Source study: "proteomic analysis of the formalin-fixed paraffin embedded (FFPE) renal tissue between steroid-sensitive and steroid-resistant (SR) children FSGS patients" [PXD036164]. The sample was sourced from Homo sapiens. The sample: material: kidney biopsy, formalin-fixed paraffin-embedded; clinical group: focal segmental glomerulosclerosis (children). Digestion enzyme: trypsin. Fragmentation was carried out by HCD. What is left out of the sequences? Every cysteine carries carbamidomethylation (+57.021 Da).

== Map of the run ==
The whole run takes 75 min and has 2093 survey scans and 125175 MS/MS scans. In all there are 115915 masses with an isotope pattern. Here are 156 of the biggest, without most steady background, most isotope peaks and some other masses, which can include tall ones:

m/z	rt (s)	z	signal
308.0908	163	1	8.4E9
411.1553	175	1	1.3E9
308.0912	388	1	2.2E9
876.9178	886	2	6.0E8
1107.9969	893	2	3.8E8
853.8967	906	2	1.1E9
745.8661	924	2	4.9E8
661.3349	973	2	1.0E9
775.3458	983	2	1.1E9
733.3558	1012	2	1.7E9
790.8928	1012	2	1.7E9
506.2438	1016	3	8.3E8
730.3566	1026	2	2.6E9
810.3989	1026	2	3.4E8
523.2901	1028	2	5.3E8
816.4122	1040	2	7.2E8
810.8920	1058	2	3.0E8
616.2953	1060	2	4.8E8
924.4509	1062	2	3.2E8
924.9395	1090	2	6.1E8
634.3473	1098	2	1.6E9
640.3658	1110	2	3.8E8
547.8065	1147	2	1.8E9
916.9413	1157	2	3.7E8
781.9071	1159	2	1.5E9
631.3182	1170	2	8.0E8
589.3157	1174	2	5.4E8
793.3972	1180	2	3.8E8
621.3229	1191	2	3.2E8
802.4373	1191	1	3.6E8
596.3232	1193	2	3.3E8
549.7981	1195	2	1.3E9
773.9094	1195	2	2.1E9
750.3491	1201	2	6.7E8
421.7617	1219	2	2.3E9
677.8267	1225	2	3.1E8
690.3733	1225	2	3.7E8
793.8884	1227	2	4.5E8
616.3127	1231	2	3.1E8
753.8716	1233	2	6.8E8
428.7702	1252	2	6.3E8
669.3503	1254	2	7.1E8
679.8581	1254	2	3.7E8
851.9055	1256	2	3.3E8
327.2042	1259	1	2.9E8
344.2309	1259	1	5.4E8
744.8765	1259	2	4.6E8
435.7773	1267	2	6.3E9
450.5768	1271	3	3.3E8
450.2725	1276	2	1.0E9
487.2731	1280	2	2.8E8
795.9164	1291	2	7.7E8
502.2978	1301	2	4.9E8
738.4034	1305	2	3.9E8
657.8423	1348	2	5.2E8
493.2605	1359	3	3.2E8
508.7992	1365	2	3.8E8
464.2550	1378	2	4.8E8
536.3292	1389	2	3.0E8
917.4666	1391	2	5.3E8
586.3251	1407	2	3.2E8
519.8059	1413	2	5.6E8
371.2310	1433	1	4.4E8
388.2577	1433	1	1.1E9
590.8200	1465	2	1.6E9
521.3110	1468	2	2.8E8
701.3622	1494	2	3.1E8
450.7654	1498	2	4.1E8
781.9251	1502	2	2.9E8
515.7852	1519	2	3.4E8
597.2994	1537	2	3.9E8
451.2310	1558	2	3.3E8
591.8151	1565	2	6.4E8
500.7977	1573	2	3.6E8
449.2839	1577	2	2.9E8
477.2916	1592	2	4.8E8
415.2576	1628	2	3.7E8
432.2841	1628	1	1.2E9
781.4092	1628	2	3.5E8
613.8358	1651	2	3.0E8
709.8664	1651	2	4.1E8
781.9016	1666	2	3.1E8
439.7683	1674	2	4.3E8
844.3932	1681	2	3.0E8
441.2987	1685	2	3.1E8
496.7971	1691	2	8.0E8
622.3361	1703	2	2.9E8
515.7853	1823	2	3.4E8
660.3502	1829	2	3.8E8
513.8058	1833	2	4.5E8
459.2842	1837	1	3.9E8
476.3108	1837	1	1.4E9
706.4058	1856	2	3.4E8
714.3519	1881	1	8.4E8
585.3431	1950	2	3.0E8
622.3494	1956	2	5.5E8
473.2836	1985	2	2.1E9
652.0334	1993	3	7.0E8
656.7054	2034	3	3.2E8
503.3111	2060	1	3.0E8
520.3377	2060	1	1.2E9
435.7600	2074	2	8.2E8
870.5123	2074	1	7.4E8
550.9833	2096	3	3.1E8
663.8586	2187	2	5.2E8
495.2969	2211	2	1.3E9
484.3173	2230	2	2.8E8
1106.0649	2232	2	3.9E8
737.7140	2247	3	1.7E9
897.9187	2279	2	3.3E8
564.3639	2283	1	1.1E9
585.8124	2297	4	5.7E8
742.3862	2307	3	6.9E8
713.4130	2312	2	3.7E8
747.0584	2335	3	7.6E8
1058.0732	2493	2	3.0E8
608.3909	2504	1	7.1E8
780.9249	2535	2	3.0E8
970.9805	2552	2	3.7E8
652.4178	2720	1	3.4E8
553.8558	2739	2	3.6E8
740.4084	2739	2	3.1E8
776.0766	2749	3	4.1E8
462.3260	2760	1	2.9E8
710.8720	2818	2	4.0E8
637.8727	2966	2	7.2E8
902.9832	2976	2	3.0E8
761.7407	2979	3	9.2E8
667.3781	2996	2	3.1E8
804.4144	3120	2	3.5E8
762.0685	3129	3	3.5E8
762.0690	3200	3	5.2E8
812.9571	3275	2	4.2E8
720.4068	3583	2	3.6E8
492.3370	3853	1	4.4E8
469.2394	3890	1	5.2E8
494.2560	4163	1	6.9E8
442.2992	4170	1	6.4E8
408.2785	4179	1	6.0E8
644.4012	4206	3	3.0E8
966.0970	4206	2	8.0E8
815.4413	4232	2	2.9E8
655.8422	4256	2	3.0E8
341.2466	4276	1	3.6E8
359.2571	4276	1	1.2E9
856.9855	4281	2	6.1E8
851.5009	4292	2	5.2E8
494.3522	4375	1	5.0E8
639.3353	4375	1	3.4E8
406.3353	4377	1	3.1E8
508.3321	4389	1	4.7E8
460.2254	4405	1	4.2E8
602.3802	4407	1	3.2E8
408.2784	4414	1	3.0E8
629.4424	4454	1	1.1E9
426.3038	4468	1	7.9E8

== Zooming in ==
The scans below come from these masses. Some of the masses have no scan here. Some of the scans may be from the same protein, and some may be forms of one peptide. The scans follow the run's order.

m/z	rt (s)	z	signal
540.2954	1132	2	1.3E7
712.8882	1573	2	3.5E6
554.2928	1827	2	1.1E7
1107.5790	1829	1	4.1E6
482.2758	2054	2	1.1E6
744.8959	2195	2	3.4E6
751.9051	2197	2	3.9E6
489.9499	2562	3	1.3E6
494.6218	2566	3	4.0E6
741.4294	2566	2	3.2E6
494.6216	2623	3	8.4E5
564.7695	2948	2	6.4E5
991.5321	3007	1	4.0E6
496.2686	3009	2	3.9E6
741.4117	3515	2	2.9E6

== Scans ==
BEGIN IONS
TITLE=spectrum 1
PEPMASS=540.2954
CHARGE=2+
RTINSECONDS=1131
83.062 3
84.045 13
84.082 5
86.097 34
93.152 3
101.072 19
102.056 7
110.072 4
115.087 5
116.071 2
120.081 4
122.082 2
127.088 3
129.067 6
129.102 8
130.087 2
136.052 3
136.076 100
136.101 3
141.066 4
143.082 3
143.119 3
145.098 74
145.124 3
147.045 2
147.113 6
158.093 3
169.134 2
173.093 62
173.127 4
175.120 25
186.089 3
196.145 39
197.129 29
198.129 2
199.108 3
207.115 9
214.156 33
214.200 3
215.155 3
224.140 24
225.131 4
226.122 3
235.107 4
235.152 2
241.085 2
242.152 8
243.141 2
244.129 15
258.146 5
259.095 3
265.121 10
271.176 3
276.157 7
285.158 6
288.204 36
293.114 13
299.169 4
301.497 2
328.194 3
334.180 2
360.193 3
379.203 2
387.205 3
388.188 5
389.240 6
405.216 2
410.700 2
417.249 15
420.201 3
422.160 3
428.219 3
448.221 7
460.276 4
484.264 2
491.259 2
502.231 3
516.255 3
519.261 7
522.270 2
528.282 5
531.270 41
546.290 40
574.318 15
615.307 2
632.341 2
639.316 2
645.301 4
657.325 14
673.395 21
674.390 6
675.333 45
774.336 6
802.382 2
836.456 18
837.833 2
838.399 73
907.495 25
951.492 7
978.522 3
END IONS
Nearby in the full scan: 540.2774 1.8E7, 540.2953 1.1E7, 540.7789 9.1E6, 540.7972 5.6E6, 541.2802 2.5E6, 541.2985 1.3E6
Best candidate: TAAYVNAIEK (very strong, 99%)
What each peak is:
- 84.045: Imm-E-H2O
- 84.082: Imm-K-NH3
- 86.097: Imm-L/I
- 102.056: Imm-E
- 129.102: y1-H2O
- 130.087: y1-NH3
- 136.076: Imm-Y
- 145.098: a2
- 147.113: y1
- 173.093: b2
- 226.122: b3-H2O
- 244.129: b3
- 258.146: y2-H2O
- 276.157: y2
- 285.158: int. VNA
- 328.194: y6-H2O++
- 334.180: int. AYV
- 389.240: y3
- 428.219: int. NAIE
- 448.221: int. AYVN
- 460.276: y4
- 574.318: y5
- 673.395: y6
- 836.456: y7
- 907.495: y8
- 978.522: y9
Likely also present: QLYEEEIR [z=2] - y1 175.120, b2 242.152, y2 288.204, b3 405.216, y3 417.249, y4 546.290, y5 675.333, y6 838.399

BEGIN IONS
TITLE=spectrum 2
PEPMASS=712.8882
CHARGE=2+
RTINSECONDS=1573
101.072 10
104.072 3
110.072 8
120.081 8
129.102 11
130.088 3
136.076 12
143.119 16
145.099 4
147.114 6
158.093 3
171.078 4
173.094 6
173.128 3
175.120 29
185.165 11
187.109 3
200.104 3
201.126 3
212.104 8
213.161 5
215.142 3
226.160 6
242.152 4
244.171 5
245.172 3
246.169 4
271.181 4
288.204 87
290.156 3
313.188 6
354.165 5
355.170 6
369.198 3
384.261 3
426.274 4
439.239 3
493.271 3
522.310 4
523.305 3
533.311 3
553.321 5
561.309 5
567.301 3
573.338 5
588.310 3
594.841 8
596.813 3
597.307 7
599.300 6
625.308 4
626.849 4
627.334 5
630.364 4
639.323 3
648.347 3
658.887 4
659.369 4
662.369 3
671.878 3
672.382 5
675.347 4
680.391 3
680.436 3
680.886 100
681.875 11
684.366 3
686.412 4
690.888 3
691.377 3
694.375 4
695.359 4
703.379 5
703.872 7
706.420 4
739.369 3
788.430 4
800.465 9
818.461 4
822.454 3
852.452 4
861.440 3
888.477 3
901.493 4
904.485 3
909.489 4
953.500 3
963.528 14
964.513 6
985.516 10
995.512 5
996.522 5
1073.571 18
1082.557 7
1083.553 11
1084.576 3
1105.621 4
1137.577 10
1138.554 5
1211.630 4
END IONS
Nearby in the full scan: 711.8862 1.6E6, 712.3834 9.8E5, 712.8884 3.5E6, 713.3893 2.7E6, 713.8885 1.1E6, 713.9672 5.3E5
Best candidate: TAM(+15.99)K(+14.02)YNLGLDLR (strong, 90%)
What each peak is:
- 136.076: Imm-Y
- 145.099: a2
- 158.093: y1-NH3
- 173.094: b2
- 175.120: y1
- 271.181: y2-NH3
- 288.204: y2
- 533.311: int. K(+14.02)YNL
- 553.321: y9++
- 561.309: b5-CH4SO
- 573.338: y5
- 594.841: y10-CH4SO++
- 597.307: a5
- 625.308: b5
- 626.849: y10++
- 630.364: y11-CH4SO++
- 662.369: y11++
- 675.347: b6-CH4SO
- 680.886: p-CH4SO++
- 686.412: y6
- 703.872: p-H2O++
- 788.430: b7-CH4SO
- 800.465: y7
- 963.528: y8
- 1073.571: b10-CH4SO
- 1105.621: y9
- 1137.577: b10

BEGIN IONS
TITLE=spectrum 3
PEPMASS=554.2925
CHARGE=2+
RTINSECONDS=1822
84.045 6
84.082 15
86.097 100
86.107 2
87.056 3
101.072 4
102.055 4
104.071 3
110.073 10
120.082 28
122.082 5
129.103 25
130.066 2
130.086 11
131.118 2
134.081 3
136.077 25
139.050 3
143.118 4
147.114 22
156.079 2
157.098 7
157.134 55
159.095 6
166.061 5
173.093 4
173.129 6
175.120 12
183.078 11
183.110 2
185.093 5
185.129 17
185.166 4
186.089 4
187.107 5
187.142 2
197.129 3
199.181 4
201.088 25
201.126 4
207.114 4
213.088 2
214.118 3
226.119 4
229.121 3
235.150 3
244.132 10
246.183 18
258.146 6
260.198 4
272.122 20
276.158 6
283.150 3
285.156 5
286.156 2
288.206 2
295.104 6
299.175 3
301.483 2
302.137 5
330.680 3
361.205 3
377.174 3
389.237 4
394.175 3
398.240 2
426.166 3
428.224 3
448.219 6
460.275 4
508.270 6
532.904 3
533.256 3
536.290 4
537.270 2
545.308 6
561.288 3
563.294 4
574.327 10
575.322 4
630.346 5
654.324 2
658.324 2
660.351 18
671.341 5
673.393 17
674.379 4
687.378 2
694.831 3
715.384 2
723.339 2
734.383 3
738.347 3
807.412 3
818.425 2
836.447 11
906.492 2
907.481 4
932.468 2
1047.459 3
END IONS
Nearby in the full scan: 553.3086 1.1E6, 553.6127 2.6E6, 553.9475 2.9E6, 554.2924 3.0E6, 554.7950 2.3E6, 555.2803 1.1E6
Relative to scan 1, this peptide measures about 27.99 Da heavier. The peaks in common include that scan's y1, y2, y3, y4, y5, y6, y7 and y8. Shifted by that mass: scan 1's b2 to 201.088, b3 to 272.122.
Best candidate: (+27.99)-TAAYVNAIEK (strong, 85%)
What each peak is:
- 84.045: Imm-E-H2O
- 84.082: Imm-K-NH3
- 86.097: Imm-L/I
- 87.056: Imm-N
- 102.055: a1
- 129.103: y1-H2O
- 130.086: y1-NH3
- 136.077: Imm-Y
- 147.114: y1
- 173.093: a2
- 183.078: b2-H2O
- 201.088: b2
- 244.132: a3
- 258.146: y2-H2O
- 272.122: b3
- 276.158: y2
- 285.156: int. VNA
- 389.237: y3
- 398.240: int. VNAI
- 448.219: int. AYVN
- 460.275: y4
- 574.327: y5
- 673.393: y6
- 818.425: y7-H2O
- 836.447: y7
- 907.481: y8

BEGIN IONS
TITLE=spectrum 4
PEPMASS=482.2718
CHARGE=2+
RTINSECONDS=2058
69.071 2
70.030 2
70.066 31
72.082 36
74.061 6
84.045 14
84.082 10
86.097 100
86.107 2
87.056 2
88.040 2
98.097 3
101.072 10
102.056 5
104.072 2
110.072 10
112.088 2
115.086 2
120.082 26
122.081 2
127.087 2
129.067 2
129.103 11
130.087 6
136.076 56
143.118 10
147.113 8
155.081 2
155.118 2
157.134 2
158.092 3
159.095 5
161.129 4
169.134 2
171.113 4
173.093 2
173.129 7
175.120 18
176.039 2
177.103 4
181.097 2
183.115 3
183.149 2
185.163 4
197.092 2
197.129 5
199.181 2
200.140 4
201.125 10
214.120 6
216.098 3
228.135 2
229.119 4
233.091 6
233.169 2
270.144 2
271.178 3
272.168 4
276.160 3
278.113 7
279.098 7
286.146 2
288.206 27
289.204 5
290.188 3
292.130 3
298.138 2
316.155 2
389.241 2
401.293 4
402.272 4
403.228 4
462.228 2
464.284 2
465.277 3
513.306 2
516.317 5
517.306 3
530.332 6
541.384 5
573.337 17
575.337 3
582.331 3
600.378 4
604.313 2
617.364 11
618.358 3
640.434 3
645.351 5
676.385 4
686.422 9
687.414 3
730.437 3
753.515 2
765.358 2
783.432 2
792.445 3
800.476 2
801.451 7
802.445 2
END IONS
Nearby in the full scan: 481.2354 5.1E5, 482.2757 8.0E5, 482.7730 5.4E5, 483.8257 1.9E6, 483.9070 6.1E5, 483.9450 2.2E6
Relative to scan 2, this peptide measures about 461.23 Da lighter. The peaks in common include scan 2's y1, y2, y5, y6 and y7.
Best candidate: YNLGLDLR (very strong, 99%)
What each peak is:
- 86.097: Imm-L/I
- 87.056: Imm-N
- 88.040: Imm-D
- 112.088: Imm-R-NH3
- 136.076: Imm-Y
- 158.092: y1-NH3
- 175.120: y1
- 271.178: y2-NH3
- 278.113: b2
- 288.206: y2
- 403.228: y3
- 516.317: y4
- 573.337: y5
- 686.422: y6
- 783.432: y7-NH3
- 800.476: y7

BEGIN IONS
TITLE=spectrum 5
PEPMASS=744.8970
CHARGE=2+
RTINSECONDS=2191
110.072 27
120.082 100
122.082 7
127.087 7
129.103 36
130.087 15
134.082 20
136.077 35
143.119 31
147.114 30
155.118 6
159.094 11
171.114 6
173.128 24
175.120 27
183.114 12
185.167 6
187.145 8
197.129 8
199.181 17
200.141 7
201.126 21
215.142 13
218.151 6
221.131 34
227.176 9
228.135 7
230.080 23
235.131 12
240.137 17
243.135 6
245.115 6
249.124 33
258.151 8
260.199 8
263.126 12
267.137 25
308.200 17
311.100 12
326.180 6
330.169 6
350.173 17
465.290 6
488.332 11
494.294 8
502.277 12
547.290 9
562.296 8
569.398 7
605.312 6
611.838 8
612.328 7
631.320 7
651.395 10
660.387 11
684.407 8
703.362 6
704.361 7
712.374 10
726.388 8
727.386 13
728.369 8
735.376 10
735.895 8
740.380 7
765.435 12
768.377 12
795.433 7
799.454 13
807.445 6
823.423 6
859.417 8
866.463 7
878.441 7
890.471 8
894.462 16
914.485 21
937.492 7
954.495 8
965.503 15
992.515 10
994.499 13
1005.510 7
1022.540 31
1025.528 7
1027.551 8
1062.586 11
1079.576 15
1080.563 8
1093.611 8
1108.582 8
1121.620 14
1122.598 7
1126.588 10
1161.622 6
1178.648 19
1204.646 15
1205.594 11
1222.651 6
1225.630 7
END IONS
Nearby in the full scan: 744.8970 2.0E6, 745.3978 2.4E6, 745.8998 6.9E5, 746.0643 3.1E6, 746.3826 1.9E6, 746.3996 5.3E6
Best candidate: VFK(+14.02)VYNEAGVTFT (strong, 85%)
What each peak is:
- 120.082: Imm-F
- 136.077: Imm-Y
- 228.135: int. AGV
- 249.124: y2-H2O
- 267.137: y2
- 350.173: y3-H2O
- 488.332: b4
- 611.838: b11++
- 651.395: b5
- 735.895: p-H2O++
- 765.435: b6
- 894.462: b7
- 965.503: b8
- 1005.510: b9-NH3
- 1022.540: b9
- 1093.611: a10
- 1121.620: b10
- 1204.646: b11-H2O
- 1222.651: b11
- 1225.630: y11-NH3

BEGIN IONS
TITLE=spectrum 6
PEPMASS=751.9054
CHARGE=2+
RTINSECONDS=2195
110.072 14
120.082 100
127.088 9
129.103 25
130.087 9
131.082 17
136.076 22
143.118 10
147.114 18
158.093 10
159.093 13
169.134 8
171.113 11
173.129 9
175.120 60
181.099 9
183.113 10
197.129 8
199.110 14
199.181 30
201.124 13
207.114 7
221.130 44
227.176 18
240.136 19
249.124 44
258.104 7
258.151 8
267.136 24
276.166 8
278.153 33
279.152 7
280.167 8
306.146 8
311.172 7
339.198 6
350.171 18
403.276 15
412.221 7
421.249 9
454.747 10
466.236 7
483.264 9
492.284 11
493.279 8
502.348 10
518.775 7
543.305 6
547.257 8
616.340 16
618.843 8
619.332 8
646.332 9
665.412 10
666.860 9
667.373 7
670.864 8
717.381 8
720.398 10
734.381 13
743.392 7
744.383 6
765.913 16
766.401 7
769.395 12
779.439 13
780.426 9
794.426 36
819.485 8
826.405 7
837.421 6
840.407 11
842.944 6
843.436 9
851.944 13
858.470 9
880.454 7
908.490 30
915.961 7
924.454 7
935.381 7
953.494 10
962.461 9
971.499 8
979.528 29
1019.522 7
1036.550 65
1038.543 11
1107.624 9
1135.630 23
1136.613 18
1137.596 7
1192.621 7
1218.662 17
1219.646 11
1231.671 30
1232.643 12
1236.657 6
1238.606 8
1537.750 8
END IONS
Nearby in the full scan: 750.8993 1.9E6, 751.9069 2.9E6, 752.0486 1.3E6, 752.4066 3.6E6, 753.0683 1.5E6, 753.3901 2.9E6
Relative to scan 5, the neutral mass is about 14.02 Da heavier. The peaks in common include that scan's y2. Shifted by that mass: scan 5's b4 to 502.348, b5 to 665.412, b6 to 779.439, b7 to 908.490, b8 to 979.528.
Best candidate: VFK(+28.03)VYNEAGVTFT (strong, 85%)
What each peak is:
- 120.082: Imm-F
- 136.076: Imm-Y
- 249.124: y2-H2O
- 267.136: y2
- 350.171: y3-H2O
- 403.276: b3
- 454.747: b7++
- 502.348: b4
- 518.775: b9++
- 618.843: b11++
- 665.412: b5
- 743.392: p-NH3++
- 779.439: b6
- 908.490: b7
- 979.528: b8
- 1019.522: b9-NH3
- 1036.550: b9
- 1107.624: a10
- 1135.630: b10
- 1218.662: b11-H2O
- 1219.646: b11-NH3
- 1236.657: b11

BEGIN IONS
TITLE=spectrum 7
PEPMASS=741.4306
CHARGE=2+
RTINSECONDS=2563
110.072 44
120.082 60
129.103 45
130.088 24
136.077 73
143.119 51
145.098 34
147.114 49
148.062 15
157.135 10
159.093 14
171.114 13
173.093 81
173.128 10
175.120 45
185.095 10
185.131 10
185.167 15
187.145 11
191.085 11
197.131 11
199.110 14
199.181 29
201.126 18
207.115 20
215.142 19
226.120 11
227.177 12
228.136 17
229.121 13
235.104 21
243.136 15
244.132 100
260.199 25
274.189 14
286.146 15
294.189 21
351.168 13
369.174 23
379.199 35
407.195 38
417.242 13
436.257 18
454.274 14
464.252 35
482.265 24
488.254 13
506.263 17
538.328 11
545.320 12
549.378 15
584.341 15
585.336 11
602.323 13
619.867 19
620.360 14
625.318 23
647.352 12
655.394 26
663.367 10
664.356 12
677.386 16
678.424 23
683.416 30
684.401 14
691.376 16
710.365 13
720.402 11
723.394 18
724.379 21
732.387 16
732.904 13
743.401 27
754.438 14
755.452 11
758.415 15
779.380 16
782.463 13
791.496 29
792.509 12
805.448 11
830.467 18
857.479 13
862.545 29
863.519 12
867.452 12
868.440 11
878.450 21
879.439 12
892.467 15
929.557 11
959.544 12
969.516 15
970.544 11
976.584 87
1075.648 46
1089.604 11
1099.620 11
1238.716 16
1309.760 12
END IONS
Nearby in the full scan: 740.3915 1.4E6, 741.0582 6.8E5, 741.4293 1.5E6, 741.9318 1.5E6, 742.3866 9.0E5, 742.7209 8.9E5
Compared with scan 1, the neutral mass is about 402.27 Da heavier. The peaks in common include that scan's b2, b3 and y1. Moved by the same mass: that scan's y2 to 678.424 (y5 here), y3 to 791.496 (y6 here), y4 to 862.545 (y7 here), y5 to 976.584 (y8 here), y6 to 1075.648 (y9 here).
Best candidate: TAAYVNAIEK(+28.03)VFK (strong, 90%)
What each peak is:
- 120.082: Imm-F
- 129.103: y1-H2O
- 130.088: y1-NH3
- 136.077: Imm-Y
- 145.098: a2
- 147.114: y1
- 173.093: b2
- 226.120: b3-H2O
- 244.132: b3
- 294.189: y2
- 379.199: a4
- 407.195: b4
- 488.254: b5-H2O
- 506.263: b5
- 538.328: y9++
- 549.378: y4
- 619.867: y10++
- 655.394: y11++
- 678.424: y5
- 732.904: p-NH3++
- 791.496: y6
- 862.545: y7
- 959.544: y8-NH3
- 976.584: y8
- 1075.648: y9
- 1089.604: b10
- 1238.716: y10
- 1309.760: y11

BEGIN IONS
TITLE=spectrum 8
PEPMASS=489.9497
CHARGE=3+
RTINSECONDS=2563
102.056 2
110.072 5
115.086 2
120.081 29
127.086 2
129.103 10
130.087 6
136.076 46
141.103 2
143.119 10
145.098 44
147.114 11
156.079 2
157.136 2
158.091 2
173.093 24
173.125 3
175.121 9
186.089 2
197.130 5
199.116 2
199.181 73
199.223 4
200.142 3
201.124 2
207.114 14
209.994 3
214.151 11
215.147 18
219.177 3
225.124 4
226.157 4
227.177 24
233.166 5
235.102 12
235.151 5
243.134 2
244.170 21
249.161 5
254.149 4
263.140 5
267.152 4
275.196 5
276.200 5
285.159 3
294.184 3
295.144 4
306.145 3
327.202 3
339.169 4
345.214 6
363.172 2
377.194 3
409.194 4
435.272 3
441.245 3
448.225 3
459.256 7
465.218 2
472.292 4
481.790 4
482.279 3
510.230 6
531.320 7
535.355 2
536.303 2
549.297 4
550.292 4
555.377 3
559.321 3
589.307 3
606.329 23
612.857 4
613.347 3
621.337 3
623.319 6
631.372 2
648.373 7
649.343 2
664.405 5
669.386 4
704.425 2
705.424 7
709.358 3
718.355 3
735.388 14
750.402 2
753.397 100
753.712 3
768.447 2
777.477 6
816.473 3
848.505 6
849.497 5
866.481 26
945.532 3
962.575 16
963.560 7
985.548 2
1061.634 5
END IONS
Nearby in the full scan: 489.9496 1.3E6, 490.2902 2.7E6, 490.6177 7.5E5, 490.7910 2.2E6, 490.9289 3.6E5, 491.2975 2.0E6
Compared with scan 7, the neutral mass is about 14.02 Da lighter. The peaks in common include scan 7's b2, y1 and y2. Moved by the same mass: that scan's y4 to 535.355, y5 to 664.405, y6 to 777.477, y8 to 962.575, y9 to 1061.634.
Best candidate: TAAYVNAIEK(+14.02)VFK (moderate, 80%) / TAAYVNAIE(+14.02)KVFK (very weak, 5%)
The site of the modification is ambiguous.
What each peak is (first sequence):
- 102.056: Imm-E
- 120.081: Imm-F
- 129.103: y1-H2O
- 130.087: y1-NH3
- 136.076: Imm-Y
- 145.098: a2
- 147.114: y1
- 173.093: b2
- 197.130: y3++
- 285.159: int. VNA
- 294.184: y2
- 306.145: int. AAY
- 448.225: int. AYVN
- 481.790: y8++
- 531.320: y9++
- 535.355: y4
- 612.857: y10++
- 648.373: y11++
- 664.405: y5
- 777.477: y6
- 945.532: y8-NH3
- 962.575: y8
- 1061.634: y9

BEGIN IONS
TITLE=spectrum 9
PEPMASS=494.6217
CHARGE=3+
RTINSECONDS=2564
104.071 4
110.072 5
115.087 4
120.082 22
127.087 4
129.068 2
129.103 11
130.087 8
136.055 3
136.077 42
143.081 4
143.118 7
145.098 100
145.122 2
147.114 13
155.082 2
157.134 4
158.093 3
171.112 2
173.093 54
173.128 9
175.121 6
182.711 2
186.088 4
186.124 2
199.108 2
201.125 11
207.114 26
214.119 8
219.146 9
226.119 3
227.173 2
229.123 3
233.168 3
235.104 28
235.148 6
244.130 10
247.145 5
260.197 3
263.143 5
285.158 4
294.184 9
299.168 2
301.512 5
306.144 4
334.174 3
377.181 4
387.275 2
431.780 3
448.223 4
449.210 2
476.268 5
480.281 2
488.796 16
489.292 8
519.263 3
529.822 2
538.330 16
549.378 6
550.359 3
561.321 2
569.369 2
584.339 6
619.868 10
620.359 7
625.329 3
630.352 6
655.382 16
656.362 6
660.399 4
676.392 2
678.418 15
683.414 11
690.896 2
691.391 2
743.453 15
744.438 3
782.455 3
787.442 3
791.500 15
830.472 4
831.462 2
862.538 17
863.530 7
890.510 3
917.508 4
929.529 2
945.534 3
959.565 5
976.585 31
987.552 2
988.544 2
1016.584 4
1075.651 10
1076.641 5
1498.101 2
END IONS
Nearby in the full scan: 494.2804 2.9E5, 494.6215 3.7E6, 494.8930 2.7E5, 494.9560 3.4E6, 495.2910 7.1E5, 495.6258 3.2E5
Same neutral mass as scan 7, in a different charge state and at about the same time. Shared peaks include scan 7's y5, y6, y7, y8, y9, y9++, y10++ and y11++.
Best candidate: TAAYVNAIEK(+28.03)VFK (strong, 90%)
What each peak is:
- 115.087: int. AA-CO
- 120.082: Imm-F
- 129.103: y1-H2O
- 130.087: y1-NH3
- 136.077: Imm-Y
- 143.081: int. AA
- 145.098: a2
- 147.114: y1
- 155.082: b2-H2O
- 158.093: int. NA-CO
- 173.093: b2
- 186.088: int. NA
- 186.124: int. VN-CO
- 214.119: int. VN
- 226.119: b3-H2O
- 244.130: b3
- 247.145: int. VF
- 285.158: int. VNA
- 294.184: y2
- 306.144: int. AAY
- 377.181: int. YVN
- 431.780: y7++
- 448.223: int. AYVN
- 480.281: y8-NH3++
- 488.796: y8++
- 529.822: y9-NH3++
- 538.330: y9++
- 549.378: y4
- 619.868: y10++
- 655.382: y11++
- 660.399: y5-H2O
- 678.418: y5
- 690.896: y12++
- 791.500: y6
- 862.538: y7
- 959.565: y8-NH3
- 976.585: y8
- 1075.651: y9

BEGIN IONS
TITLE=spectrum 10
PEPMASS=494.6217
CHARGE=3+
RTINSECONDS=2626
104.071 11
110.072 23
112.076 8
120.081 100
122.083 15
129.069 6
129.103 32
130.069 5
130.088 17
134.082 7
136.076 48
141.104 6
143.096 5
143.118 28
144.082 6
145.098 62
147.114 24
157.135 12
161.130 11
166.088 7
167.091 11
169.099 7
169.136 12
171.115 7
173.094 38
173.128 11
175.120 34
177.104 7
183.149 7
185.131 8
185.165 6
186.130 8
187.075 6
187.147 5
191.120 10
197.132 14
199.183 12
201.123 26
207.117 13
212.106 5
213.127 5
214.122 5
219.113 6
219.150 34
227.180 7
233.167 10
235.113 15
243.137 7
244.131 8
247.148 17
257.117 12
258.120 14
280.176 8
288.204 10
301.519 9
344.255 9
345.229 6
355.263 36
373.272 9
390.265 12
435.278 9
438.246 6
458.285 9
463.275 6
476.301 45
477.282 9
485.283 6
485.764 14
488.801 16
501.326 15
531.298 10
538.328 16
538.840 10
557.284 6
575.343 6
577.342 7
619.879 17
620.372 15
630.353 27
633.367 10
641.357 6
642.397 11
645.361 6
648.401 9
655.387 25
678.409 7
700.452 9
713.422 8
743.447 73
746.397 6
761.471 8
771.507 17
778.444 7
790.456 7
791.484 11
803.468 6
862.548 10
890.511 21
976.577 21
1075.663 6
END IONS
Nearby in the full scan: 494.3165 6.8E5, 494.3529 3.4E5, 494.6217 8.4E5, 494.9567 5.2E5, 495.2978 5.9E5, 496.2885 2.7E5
The same precursor as scan 9. Shared peaks include scan 9's y1, y7, y8, y8++, y9, y9++, y10++ and y11++.
Best candidate: TAAYVNAIEK(+28.03)VFK (moderate, 80%)
What each peak is:
- 120.081: Imm-F
- 129.103: y1-H2O
- 130.088: y1-NH3
- 136.076: Imm-Y
- 145.098: a2
- 147.114: y1
- 173.094: b2
- 197.132: y3++
- 244.131: b3
- 488.801: y8++
- 538.328: y9++
- 619.879: y10++
- 655.387: y11++
- 862.548: y7
- 976.577: y8
- 1075.663: y9

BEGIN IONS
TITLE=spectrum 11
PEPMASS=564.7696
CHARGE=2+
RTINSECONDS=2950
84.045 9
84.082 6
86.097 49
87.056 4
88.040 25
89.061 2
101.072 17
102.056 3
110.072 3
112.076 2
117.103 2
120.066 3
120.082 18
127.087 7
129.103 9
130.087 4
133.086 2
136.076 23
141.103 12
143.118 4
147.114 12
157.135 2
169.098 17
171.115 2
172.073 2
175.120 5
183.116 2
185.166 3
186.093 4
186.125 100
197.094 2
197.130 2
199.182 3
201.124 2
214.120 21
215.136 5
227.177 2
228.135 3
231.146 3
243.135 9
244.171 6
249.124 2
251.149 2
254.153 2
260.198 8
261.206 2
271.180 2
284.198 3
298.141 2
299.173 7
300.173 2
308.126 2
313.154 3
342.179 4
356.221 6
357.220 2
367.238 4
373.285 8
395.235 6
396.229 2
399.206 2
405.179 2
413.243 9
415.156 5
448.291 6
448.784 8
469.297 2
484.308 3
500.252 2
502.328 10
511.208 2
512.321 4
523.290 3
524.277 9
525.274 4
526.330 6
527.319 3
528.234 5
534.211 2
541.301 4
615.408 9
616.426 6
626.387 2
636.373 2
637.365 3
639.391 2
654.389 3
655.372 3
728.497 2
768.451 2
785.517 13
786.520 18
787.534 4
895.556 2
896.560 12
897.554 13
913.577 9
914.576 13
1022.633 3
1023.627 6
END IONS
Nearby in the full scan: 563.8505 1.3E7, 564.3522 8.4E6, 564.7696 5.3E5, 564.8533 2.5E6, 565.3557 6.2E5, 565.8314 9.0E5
Best candidate: (+27.99)-VYNEAGVTFT (very weak, 30%)
What each peak is:
- 84.045: Imm-E-H2O
- 87.056: Imm-N
- 102.056: y1-H2O
- 120.066: y1
- 120.082: Imm-F
- 136.076: Imm-Y
- 249.124: y2-H2O
- 405.179: b3
- 524.277: y5
- 534.211: b4

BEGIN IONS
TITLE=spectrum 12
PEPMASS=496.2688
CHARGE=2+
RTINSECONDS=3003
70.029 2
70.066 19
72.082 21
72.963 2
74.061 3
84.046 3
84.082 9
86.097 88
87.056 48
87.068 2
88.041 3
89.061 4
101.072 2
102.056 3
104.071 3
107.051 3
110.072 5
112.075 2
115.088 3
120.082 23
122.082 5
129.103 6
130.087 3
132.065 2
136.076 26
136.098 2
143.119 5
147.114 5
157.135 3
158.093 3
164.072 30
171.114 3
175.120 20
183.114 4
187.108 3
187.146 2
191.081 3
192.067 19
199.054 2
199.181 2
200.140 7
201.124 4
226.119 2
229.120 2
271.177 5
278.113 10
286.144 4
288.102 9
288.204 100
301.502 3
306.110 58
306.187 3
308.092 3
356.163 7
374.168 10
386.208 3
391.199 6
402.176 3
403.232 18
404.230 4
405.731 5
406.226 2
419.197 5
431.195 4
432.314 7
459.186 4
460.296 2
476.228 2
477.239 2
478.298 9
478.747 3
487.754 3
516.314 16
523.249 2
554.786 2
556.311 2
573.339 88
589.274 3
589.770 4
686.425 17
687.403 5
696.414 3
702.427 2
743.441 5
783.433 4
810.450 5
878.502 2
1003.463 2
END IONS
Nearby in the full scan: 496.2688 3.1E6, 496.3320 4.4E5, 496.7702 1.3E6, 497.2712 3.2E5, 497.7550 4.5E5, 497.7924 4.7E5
Compared with scan 4, this peptide measures about 27.99 Da heavier. Shared peaks include scan 4's y1, y2, y3, y4, y5 and y6. Moved by the same mass: scan 4's b2 to 306.110.
Best candidate: (+27.99)-YNLGLDLR (strong, 90%)
What each peak is:
- 86.097: Imm-L/I
- 87.056: Imm-N
- 88.041: Imm-D
- 136.076: Imm-Y
- 143.119: int. LG-CO
- 158.093: y1-NH3
- 164.072: a1
- 171.114: int. LG
- 175.120: y1
- 192.067: b1
- 201.124: int. LD-CO
- 229.120: int. LD
- 271.177: y2-NH3
- 278.113: a2
- 286.144: int. GLD
- 288.102: b2-H2O
- 288.204: y2
- 306.110: b2
- 386.208: y3-NH3
- 391.199: a3
- 403.232: y3
- 419.197: b3
- 459.186: b4-NH3
- 487.754: p-NH3++
- 516.314: y4
- 556.311: y5-NH3
- 573.339: y5
- 686.425: y6
- 783.433: y7-NH3

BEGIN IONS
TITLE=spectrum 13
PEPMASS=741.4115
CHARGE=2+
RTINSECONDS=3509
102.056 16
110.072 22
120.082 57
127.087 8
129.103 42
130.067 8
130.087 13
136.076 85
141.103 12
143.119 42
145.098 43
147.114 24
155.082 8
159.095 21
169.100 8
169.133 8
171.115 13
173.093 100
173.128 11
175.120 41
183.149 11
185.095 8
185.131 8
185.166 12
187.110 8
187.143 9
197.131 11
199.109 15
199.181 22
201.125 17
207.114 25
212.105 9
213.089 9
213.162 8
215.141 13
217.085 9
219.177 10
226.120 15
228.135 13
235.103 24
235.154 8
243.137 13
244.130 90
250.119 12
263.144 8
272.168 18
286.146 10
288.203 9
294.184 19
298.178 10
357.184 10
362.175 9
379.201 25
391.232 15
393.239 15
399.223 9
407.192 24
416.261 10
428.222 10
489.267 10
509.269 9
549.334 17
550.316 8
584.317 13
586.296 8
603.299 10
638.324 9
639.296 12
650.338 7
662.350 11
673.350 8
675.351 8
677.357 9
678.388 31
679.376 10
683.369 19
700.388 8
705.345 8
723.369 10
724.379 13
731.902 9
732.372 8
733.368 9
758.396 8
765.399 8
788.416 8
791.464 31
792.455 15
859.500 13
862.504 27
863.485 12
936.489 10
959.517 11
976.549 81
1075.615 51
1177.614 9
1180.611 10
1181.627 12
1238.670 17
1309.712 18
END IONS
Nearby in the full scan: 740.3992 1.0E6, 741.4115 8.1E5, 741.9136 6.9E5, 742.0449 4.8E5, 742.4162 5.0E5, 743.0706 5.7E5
Same neutral mass as scan 9, at another charge, but 16 min later. A modification may sit on another residue here, which would move the fragments between the two sites. Recurring here: that scan's b2, b3, y1 and y2.
Best candidate: TAAYVNAIEK(+27.99)VFK (strong, 90%)
What each peak is:
- 102.056: Imm-E
- 120.082: Imm-F
- 129.103: y1-H2O
- 130.087: y1-NH3
- 136.076: Imm-Y
- 145.098: a2
- 147.114: y1
- 155.082: b2-H2O
- 173.093: b2
- 185.131: int. AI
- 215.141: int. IE-CO
- 226.120: b3-H2O
- 243.137: int. IE
- 244.130: b3
- 294.184: y2
- 399.223: int. IEK(+27.99)
- 407.192: b4
- 549.334: y4
- 586.296: b11-NH3++
- 678.388: y5
- 791.464: y6
- 862.504: y7
- 959.517: y8-NH3
- 976.549: y8
- 1075.615: y9
- 1238.670: y10
- 1309.712: y11

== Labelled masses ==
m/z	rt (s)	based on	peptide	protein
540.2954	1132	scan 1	TAAYVNAIEK	GLUD1 (or a close relative)
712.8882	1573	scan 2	TAM(+15.99)K(+14.02)YNLGLDLR	GLUD1 (or a close relative)
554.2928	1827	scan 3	(+27.99)-TAAYVNAIEK	GLUD1 (or a close relative)
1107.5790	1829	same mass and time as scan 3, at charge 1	(+27.99)-TAAYVNAIEK	GLUD1 (or a close relative)
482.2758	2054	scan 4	YNLGLDLR	GLUD1 (or a close relative)
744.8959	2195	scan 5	VFK(+14.02)VYNEAGVTFT	GLUD1
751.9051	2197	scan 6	VFK(+28.03)VYNEAGVTFT	GLUD1
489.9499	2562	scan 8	TAAYVNAIEK(+14.02)VFK (site uncertain)	GLUD1 (or a close relative)
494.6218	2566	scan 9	TAAYVNAIEK(+28.03)VFK	GLUD1 (or a close relative)
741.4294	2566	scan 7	TAAYVNAIEK(+28.03)VFK	GLUD1 (or a close relative)
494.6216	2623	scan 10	TAAYVNAIEK(+28.03)VFK (uncertain)	GLUD1 (or a close relative), if the peptide is right
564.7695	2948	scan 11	(+27.99)-VYNEAGVTFT (only a guess)	GLUD1, if the peptide is right
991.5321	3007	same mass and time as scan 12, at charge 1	(+27.99)-YNLGLDLR	GLUD1 (or a close relative)
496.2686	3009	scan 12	(+27.99)-YNLGLDLR	GLUD1 (or a close relative)
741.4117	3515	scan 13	TAAYVNAIEK(+27.99)VFK	GLUD1 (or a close relative)

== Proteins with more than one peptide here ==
- Scans 1, 2, 3, 4, 5, 6, 7, 8, 9, 12 and 13: 5 peptides of Glutamate dehydrogenase 1, mitochondrial (GLUD1, P00367). These scans cover residues 524-558 of its 558 residues. 4 of the peptides could also come from a close relative. Scans 10 and 11 may belong here too.